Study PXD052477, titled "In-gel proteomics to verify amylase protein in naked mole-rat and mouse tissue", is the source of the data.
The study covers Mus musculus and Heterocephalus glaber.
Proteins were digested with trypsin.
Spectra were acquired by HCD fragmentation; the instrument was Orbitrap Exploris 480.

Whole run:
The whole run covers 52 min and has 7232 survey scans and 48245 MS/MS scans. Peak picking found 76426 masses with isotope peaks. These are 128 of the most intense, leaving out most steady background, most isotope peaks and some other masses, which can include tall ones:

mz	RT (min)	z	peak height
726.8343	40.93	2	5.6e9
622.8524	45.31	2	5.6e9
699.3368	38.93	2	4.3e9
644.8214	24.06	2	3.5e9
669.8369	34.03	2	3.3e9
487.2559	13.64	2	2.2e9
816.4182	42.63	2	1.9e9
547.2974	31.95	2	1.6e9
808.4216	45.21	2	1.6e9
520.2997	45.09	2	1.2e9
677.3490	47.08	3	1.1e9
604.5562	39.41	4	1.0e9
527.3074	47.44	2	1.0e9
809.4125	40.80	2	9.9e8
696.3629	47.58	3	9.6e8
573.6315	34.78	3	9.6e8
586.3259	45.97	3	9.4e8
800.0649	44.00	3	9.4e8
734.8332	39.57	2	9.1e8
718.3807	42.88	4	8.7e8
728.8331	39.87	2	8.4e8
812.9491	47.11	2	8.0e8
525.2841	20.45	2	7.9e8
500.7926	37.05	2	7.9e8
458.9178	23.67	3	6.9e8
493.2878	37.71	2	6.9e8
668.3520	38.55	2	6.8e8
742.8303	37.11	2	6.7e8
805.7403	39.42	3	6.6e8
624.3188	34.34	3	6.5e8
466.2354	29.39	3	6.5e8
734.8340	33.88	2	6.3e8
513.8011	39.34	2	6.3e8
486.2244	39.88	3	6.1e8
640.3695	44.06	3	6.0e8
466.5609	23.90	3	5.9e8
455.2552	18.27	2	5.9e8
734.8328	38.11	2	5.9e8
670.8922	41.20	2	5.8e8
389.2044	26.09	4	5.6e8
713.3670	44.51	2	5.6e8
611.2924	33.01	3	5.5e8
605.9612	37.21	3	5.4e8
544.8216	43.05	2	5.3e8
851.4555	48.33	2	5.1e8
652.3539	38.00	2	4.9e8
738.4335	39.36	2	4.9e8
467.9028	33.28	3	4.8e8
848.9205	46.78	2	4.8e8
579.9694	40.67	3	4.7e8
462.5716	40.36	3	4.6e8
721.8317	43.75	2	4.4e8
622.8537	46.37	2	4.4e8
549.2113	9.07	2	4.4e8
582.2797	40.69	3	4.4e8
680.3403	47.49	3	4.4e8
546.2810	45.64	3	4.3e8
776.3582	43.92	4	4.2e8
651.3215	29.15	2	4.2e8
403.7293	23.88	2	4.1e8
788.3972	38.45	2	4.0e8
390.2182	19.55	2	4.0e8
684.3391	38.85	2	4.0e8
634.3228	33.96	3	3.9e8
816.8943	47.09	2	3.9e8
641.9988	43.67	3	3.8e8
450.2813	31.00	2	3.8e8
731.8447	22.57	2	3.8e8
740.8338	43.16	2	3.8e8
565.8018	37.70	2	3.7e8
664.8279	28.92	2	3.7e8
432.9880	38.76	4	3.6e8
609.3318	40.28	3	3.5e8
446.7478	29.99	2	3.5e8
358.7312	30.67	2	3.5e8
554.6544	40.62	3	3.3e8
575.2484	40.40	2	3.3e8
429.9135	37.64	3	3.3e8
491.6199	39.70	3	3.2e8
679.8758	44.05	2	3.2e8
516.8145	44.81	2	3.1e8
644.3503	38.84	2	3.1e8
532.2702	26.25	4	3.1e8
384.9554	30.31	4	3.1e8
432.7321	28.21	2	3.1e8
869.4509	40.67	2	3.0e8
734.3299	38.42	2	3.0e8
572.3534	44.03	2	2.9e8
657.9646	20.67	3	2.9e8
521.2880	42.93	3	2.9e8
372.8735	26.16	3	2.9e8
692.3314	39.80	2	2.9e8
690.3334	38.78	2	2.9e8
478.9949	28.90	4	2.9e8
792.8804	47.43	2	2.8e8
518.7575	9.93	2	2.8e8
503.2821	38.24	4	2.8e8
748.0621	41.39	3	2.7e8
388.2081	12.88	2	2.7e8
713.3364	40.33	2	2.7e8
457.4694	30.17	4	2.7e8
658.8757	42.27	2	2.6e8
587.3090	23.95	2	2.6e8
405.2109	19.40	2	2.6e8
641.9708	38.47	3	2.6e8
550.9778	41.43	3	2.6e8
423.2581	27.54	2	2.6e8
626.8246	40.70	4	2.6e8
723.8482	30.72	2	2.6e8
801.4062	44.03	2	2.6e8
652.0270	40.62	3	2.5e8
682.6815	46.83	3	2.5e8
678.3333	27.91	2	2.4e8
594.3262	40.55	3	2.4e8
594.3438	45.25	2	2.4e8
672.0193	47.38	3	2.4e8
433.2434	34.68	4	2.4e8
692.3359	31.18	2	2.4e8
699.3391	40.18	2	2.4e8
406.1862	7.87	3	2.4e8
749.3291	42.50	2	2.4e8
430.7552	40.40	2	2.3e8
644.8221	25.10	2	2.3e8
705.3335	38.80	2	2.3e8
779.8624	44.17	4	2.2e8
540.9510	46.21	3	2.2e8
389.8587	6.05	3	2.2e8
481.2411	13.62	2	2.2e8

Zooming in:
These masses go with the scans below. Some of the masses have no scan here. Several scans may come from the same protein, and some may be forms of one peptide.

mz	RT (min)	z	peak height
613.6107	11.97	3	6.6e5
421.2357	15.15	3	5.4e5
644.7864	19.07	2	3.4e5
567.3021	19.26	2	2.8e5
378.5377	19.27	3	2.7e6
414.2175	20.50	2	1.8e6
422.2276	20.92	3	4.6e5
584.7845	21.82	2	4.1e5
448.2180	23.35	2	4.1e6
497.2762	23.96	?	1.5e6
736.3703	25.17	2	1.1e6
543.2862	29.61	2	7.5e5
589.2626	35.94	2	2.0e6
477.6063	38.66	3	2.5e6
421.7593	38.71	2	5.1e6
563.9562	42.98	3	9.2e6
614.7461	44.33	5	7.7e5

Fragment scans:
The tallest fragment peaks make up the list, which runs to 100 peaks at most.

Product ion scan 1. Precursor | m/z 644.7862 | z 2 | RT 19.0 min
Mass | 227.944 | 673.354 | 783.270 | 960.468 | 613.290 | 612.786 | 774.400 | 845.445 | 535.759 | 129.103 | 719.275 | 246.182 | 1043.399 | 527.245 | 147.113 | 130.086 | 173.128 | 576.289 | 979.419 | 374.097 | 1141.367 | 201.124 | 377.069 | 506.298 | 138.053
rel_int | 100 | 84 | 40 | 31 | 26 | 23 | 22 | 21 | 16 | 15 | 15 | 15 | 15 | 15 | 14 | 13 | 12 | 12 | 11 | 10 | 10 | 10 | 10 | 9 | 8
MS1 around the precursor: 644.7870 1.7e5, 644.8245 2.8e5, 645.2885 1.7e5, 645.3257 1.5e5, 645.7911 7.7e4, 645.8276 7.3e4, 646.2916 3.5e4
Possible sequences:
1. [Gln->pyro-Glu]-QDM[Oxidation]AHSNPYVK (confidence 90%)
Source protein: Synaptotagmin-17 (Syt17, Q920M7, Mus musculus)
Labelled peaks:
y1 147.113
y2 246.182
y4 506.298
b3 374.097
b7 783.270
b9 1043.399
y1-18 129.103
y1-17 130.086
b7-64 719.275
prec-64^2+ 612.786
prec-64^2+ iso1 613.290

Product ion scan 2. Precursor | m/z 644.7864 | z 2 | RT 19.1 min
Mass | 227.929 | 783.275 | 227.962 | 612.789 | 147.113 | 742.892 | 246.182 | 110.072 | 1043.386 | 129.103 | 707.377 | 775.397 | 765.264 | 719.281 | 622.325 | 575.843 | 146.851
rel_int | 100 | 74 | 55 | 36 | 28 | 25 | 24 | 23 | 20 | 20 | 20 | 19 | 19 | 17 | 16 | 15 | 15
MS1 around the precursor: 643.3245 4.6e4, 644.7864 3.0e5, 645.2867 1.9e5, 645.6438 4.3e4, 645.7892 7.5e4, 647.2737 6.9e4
The same precursor as scan 1 and at about the same time. The peaks in common include that scan's b7, b9, y1 and y2.
Possible sequences:
1. [Gln->pyro-Glu]-QDM[Oxidation]AHSNPYVK (confidence 90%)
Source protein: Synaptotagmin-17 (Syt17, Q920M7, Mus musculus)
Labelled peaks:
y1 147.113
y2 246.182
y6 707.377
b7 783.275
b9 1043.386
y1-18 129.103
b7-18 765.264
prec-64^2+ 612.789
immonium H 110.072

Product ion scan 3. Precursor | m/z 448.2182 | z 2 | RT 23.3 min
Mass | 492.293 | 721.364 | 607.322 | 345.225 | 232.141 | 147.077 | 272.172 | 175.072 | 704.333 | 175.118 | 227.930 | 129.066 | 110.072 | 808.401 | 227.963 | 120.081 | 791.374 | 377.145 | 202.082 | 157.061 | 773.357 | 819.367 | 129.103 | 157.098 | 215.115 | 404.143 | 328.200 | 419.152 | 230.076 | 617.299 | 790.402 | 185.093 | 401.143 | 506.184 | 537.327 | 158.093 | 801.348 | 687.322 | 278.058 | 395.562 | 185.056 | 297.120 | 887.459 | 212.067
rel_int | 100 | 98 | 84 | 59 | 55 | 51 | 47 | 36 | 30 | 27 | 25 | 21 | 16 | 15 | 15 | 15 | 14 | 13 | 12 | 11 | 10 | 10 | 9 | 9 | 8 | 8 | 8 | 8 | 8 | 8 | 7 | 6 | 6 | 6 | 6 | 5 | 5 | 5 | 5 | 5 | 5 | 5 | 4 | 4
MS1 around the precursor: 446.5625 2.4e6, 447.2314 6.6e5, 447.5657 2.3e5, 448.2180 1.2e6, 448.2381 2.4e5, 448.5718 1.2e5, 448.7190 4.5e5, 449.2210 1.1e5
Possible sequences:
1. SSNDFIGR (confidence 99%)
Source protein: Synaptotagmin-17 (Syt17, Q920M7, Mus musculus)
Labelled peaks:
y1 175.118
y2 232.141
y3 345.225
y4 492.293
y5 607.322
y6 721.364
y7 808.401
b2 175.072
b4 404.143
y1-17 158.093
y2-17 215.115
y3-17 328.200
y6-17 704.333
y7-17 791.374
b2-18 157.061
a2 147.077
internal SN 202.082
internal ND 230.076
internal NDF 377.145
immonium F 120.081

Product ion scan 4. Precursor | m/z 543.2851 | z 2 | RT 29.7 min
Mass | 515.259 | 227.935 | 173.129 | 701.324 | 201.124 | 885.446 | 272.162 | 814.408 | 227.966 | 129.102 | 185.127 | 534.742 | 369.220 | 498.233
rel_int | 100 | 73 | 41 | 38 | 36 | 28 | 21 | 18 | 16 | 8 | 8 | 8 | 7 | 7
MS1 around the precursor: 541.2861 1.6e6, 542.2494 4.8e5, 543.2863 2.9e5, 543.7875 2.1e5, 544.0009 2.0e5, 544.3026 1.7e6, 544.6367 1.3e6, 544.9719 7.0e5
Possible sequences:
1. SLALADPENR (confidence 90%)
Source protein: Beta-1-syntrophin (Sntb1, A0AAX6PF92, Heterocephalus glaber)
Labelled peaks:
y4 515.259
y6 701.324
y7 814.408
y8 885.446
b2 201.124
b3 272.162
y4-17 498.233
a2 173.129
internal LA 185.127

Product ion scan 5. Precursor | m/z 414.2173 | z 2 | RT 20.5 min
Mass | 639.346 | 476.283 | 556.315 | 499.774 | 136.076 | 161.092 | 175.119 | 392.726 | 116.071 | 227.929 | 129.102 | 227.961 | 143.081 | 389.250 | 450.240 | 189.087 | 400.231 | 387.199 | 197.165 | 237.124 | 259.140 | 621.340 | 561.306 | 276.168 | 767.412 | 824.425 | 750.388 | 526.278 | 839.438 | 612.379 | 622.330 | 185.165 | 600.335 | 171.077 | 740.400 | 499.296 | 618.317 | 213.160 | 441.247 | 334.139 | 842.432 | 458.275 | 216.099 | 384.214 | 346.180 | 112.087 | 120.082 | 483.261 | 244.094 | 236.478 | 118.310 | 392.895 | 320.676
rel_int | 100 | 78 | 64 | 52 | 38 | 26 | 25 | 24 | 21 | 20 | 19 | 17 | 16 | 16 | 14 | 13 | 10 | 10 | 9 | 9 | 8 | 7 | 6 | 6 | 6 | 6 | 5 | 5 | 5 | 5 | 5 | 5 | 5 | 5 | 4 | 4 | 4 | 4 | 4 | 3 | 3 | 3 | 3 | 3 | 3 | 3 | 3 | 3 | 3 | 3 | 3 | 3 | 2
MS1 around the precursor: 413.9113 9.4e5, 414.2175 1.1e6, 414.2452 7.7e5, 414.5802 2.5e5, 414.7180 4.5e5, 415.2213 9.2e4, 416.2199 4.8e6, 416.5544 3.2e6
Possible sequences:
1. STYSLTR (confidence 99%)
Source protein: Synaptotagmin-17 (Syt17, Q920M7, Mus musculus)
Labelled peaks:
y1 175.119
y2 276.168
y3 389.250
y4 476.283
y5 639.346
y6 740.400
b2 189.087
y2-17 259.140
y4-18 458.275
y5-18 621.340
b2-18 171.077
b3-18 334.139
a2 161.092
immonium R-17 112.087
immonium Y 136.076

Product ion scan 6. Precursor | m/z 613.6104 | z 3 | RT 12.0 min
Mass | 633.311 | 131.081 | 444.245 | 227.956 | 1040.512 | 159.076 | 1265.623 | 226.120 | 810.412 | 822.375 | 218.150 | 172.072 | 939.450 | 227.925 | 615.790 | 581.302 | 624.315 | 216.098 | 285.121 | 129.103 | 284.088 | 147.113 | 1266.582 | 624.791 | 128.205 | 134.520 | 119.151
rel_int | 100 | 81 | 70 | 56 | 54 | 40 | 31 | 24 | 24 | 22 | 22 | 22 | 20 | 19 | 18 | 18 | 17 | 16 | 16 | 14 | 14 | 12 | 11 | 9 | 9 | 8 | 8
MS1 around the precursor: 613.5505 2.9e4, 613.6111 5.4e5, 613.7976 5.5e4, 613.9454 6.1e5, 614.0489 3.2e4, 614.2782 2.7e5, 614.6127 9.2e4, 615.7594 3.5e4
Possible sequences:
1. SAGNEDPQTETQHPEAK (confidence 99%)
Source protein: BAG family molecular chaperone regulator 3 (Bag3, G5BVW6, Heterocephalus glaber)
Labelled peaks:
y1 147.113
y2 218.150
y4 444.245
y5 581.302
y7 810.412
y8 939.450
y9 1040.512
y11 1265.623
y11^2+ 633.311
b2 159.076
b3 216.098
y1-18 129.103
y11-17^2+ 624.791
a2 131.081
internal GN 172.072
internal PQ 226.120

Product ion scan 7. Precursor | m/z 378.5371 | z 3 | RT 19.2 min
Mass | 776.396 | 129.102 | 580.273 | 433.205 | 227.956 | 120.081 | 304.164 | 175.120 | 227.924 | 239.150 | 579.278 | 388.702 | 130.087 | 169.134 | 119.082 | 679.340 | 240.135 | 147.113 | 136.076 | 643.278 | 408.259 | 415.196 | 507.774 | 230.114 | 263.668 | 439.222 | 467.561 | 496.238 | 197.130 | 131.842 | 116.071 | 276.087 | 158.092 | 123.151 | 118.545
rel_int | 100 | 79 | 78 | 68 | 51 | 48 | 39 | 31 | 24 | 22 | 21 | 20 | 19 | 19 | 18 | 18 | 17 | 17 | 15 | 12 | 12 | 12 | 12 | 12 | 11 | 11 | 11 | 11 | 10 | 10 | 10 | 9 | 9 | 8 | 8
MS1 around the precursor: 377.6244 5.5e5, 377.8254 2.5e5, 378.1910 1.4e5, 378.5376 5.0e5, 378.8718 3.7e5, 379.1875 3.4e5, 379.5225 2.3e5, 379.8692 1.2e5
Possible sequences:
1. TQKPVFEER (confidence 99%)
Source protein: Synaptotagmin-17 (Syt17, Q920M7, Mus musculus)
Labelled peaks:
y1 175.120
y2 304.164
y3 433.205
y4 580.273
y5 679.340
y6 776.396
y6^2+ 388.702
b2 230.114
y1-17 158.092
y3-18 415.196
y8-18^2+ 507.774
internal PV-28 169.134
internal PV 197.130
immonium F 120.081

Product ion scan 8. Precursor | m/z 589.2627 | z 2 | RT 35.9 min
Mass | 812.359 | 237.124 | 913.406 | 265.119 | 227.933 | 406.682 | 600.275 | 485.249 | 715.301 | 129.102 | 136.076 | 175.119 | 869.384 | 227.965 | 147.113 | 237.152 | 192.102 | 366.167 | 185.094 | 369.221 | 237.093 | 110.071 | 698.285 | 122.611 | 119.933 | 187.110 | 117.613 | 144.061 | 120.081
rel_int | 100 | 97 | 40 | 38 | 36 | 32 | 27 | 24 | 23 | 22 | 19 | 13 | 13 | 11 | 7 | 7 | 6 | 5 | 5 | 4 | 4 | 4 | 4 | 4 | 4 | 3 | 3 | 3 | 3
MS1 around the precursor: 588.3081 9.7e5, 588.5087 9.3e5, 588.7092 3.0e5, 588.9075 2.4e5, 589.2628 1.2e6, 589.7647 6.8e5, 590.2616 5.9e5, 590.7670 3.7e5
Possible sequences:
1. TYTPDDYFR (confidence 99%)
Source protein: Synaptotagmin-17 (Syt17, Q920M7, Mus musculus)
Labelled peaks:
y1 175.119
y3 485.249
y4 600.275
y5 715.301
y6 812.359
y6^2+ 406.682
y7 913.406
b2 265.119
b3 366.167
y5-17 698.285
a2 237.124
immonium F 120.081
immonium Y 136.076

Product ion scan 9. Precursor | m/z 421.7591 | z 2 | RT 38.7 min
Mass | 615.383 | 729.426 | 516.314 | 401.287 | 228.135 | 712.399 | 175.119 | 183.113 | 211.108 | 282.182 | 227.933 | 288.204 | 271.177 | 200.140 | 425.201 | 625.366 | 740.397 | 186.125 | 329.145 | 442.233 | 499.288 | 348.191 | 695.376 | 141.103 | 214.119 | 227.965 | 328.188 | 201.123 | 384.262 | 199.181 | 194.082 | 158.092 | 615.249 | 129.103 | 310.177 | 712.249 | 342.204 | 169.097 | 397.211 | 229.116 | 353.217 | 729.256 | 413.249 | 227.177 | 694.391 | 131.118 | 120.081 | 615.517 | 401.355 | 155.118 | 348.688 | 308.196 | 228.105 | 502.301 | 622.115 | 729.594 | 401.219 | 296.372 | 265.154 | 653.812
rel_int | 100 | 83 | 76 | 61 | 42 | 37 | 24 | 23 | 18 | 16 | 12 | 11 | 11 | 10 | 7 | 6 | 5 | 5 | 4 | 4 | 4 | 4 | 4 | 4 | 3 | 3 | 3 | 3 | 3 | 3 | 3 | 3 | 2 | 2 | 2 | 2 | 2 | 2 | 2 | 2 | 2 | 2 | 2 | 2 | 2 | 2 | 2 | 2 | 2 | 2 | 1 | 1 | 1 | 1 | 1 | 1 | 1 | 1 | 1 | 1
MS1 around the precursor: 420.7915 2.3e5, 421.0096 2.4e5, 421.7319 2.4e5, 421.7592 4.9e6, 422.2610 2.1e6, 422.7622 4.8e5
Possible sequences:
1. LNVDIIR (confidence 99%)
Source protein: Synaptotagmin-17 (Syt17, Q920M7, Mus musculus)
Labelled peaks:
y1 175.119
y2 288.204
y3 401.287
y4 516.314
y5 615.383
y5^2+ 308.196
y6 729.426
b2 228.135
b4 442.233
y1-17 158.092
y2-17 271.177
y3-17 384.262
y4-17 499.288
y6-17 712.399
b2-17 211.108
b3-17 310.177
b4-17 425.201
a2 200.140
prec-17^2+ 413.249
internal NV-28 186.125
internal II-28 199.181
internal NV 214.119
internal II 227.177
internal VDI 328.188
internal NVD 329.145
internal DII 342.204

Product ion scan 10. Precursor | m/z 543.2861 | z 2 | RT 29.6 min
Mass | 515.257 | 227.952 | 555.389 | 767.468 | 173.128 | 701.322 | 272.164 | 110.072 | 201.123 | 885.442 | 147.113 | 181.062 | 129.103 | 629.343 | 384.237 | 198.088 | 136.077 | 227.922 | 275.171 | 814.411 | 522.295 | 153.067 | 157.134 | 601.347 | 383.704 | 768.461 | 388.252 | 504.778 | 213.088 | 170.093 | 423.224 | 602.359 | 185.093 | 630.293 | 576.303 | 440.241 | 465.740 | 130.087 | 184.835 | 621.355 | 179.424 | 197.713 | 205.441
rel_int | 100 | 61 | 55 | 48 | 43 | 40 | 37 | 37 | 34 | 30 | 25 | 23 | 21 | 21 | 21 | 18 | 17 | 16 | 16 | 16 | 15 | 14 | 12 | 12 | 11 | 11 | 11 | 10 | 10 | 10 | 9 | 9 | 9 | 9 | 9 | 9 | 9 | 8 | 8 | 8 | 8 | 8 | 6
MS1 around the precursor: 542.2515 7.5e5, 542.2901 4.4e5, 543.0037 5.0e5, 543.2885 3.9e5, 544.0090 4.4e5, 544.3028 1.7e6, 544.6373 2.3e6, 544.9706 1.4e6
The same precursor as scan 4 and at about the same time. The peaks in common include scan 4's b2, b3, y4, y6, y7 and y8.
Possible sequences:
1. SLALADPENR (confidence 98%)
Source protein: Beta-1-syntrophin (Sntb1, A0AAX6PF92, Heterocephalus glaber)
Labelled peaks:
y4 515.257
y5 630.293
y6 701.322
y7 814.411
y8 885.442
b2 201.123
b3 272.164
a2 173.128

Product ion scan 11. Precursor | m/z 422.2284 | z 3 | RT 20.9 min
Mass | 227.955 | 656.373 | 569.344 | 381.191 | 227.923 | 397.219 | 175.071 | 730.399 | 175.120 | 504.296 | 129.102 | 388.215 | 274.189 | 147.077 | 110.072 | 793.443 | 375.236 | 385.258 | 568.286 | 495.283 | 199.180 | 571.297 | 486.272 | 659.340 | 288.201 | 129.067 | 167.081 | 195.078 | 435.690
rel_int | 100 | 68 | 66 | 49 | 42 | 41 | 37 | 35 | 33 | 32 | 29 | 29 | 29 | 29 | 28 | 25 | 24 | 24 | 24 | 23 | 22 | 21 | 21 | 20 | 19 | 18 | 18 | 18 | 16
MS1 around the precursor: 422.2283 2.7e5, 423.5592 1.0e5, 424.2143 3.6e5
Possible sequences:
1. SSTPVHSPSPIR (confidence 99%)
Source protein: BAG family molecular chaperone regulator 3 (Bag3, G5BVW6, Heterocephalus glaber)
Labelled peaks:
y1 175.120
y2 288.201
y3 385.258
y5 569.344
y6 656.373
y7 793.443
y7^2+ 397.219
y9^2+ 495.283
b2 175.071
y7-18^2+ 388.215
y9-18^2+ 486.272
a2 147.077
immonium H 110.072

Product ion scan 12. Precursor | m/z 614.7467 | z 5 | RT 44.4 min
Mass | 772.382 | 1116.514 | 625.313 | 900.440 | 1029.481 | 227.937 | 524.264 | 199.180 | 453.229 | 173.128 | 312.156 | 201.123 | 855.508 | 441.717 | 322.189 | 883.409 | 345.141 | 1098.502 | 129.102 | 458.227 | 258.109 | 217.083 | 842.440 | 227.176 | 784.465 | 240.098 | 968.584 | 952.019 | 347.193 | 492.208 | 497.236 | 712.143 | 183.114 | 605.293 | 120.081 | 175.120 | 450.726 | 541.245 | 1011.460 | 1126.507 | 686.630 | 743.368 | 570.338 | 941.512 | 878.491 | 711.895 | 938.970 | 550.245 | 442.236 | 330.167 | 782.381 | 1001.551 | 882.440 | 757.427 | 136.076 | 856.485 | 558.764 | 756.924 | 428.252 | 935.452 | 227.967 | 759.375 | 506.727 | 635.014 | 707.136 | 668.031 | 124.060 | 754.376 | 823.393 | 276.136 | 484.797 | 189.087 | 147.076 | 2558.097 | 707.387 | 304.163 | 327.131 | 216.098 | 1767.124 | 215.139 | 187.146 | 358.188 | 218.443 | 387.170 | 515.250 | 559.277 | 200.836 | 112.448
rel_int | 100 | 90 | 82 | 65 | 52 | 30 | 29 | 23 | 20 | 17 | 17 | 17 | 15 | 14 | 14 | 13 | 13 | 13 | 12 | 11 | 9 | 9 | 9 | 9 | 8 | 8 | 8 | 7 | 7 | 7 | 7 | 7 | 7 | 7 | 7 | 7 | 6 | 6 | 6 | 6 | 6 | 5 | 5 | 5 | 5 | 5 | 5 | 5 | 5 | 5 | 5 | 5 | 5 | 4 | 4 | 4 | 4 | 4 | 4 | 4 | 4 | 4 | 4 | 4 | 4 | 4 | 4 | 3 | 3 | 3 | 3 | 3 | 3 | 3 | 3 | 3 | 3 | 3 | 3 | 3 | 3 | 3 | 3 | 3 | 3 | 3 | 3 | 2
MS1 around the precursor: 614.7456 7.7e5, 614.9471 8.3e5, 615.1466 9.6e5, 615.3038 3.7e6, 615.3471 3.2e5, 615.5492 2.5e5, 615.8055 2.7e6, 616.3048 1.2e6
Possible sequences: unidentified

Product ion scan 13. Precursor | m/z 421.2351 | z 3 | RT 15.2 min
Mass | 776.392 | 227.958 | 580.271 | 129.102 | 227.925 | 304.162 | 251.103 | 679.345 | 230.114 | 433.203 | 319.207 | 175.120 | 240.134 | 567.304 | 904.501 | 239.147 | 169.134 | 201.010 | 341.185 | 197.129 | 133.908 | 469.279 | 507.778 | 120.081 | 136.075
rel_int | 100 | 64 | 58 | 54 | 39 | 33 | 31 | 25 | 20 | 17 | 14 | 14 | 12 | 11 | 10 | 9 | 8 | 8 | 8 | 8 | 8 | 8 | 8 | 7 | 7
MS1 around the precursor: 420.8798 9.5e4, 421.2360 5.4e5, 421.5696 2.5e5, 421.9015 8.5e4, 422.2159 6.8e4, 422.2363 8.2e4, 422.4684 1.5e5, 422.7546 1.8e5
Relative to scan 7, the neutral mass is about 128.09 Da heavier. Recurring here: that scan's y1, y2, y3, y4, y5 and y6.
Possible sequences:
1. KTQKPVFEER (confidence 99%)
Source protein: Synaptotagmin-17 (Syt17, Q920M7, Mus musculus)
Labelled peaks:
y1 175.120
y2 304.162
y3 433.203
y4 580.271
y5 679.345
y6 776.392
y7 904.501
y9^2+ 567.304
y8-18^2+ 507.778
b3-17 341.185
b4-17 469.279
internal PV-28 169.134
internal PV 197.129
internal TQ 230.114
immonium F 120.081

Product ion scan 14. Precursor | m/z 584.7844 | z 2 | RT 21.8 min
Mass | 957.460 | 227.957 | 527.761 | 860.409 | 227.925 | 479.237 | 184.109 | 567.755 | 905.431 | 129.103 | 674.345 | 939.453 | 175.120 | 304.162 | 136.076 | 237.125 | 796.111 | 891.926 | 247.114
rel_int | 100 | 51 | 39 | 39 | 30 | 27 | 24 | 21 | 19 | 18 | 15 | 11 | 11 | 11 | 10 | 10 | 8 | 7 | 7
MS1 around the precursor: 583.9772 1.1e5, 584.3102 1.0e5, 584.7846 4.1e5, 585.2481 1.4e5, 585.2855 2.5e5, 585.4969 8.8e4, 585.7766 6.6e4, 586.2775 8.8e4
Possible sequences:
1. NPPGEGALEER (confidence 98%)
Source protein: Cell cycle control protein (TMEM30A, A0A0P6J593, Heterocephalus glaber)
Labelled peaks:
y1 175.120
y2 304.162
y6 674.345
y8 860.409
y9 957.460
y9^2+ 479.237
y10^2+ 527.761
y9-18 939.453
a2 184.109

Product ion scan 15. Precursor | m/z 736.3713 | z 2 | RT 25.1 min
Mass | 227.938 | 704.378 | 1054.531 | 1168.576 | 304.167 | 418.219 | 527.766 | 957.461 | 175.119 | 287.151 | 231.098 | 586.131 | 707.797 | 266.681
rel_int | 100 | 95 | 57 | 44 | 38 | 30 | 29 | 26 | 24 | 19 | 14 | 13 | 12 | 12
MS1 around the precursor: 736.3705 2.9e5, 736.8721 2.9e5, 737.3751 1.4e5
Compared with scan 14, this peptide measures about 303.17 Da heavier. The peaks in common include scan 14's y1, y2, y9 and y10^2+.
Possible sequences:
1. FRNPPGEGALEER (confidence 85%)
Source protein: Cell cycle control protein (TMEM30A, A0A0P6J593, Heterocephalus glaber)
Labelled peaks:
y1 175.119
y2 304.167
y9 957.461
y10 1054.531
y10^2+ 527.766
b3 418.219
b11 1168.576
b2-17 287.151

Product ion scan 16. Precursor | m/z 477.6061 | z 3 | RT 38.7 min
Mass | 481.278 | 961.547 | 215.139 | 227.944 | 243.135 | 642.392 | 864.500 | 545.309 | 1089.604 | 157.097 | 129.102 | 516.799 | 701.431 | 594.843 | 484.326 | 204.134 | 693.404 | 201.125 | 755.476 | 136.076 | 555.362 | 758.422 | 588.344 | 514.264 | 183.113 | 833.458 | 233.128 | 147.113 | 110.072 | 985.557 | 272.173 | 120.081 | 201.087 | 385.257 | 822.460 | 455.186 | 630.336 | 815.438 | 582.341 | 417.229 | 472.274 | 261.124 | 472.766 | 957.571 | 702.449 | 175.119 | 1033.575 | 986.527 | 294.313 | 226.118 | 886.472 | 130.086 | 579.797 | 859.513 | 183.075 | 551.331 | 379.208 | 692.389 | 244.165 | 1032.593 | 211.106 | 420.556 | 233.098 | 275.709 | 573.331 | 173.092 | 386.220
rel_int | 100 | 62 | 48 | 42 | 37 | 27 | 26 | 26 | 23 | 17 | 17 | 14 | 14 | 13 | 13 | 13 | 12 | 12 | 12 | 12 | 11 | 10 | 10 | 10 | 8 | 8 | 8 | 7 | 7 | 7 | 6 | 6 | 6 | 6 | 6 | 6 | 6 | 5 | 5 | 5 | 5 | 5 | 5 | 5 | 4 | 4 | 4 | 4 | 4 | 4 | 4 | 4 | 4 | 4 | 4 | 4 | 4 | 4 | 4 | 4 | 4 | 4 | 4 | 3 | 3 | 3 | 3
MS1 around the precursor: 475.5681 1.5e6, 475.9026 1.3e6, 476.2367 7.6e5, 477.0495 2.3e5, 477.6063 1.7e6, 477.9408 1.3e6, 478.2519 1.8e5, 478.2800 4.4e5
Possible sequences:
1. LEVGAPYLRVEGK (confidence 99%)
Source protein: Protocadherin-1 isoform 2 (PCDH1, A0A0P6JY41, Heterocephalus glaber)
Labelled peaks:
y1 147.113
y2 204.134
y5 588.344
y6 701.431
y7 864.500
y8 961.547
y8^2+ 481.278
y9 1032.593
y9^2+ 516.799
y10 1089.604
y10^2+ 545.309
y11^2+ 594.843
b2 243.135
y1-18 129.102
y1-17 130.086
y8-18^2+ 472.274
y8-17^2+ 472.766
a2 215.139
internal VG 157.097
internal GAP 226.118
internal PY-28 233.128
internal PY 261.124
internal PYLRVE 758.422
immonium Y 136.076

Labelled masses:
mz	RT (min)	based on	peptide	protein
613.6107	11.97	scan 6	SAGNEDPQTETQHPEAK	Bag3
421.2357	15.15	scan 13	KTQKPVFEER	Syt17
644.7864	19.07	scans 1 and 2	[Gln->pyro-Glu]-QDM[Oxidation]AHSNPYVK	Syt17
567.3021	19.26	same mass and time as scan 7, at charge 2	TQKPVFEER	Syt17
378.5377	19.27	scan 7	TQKPVFEER	Syt17
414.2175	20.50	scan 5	STYSLTR	Syt17
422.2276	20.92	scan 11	SSTPVHSPSPIR	Bag3
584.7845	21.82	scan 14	NPPGEGALEER	TMEM30A
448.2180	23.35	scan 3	SSNDFIGR	Syt17
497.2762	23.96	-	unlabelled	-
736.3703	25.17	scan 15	FRNPPGEGALEER	TMEM30A
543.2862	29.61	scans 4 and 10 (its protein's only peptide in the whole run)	SLALADPENR	Sntb1 (rests on one peptide)
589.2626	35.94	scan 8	TYTPDDYFR	Syt17
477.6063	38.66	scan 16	LEVGAPYLRVEGK	PCDH1
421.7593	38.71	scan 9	LNVDIIR	Syt17
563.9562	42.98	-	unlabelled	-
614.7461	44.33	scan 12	unlabelled	-

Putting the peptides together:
- Scans 1, 2, 3, 5, 7, 8, 9 and 13: 7 peptides of Synaptotagmin-17 (Syt17, Q920M7, Mus musculus). These scans cover residues 97-103, 143-151, 218-228, 246-255, 334-340 and 413-420 of its 470 residues.
- Scans 6 and 11: 2 peptides of BAG family molecular chaperone regulator 3 (Bag3, G5BVW6, Heterocephalus glaber). These scans cover residues 386-397 and 645-661 of its 680 residues.
- Scans 14 and 15: 2 peptides of Cell cycle control protein (TMEM30A, A0A0P6J593, Heterocephalus glaber). These scans cover residues 216-228 of its 364 residues.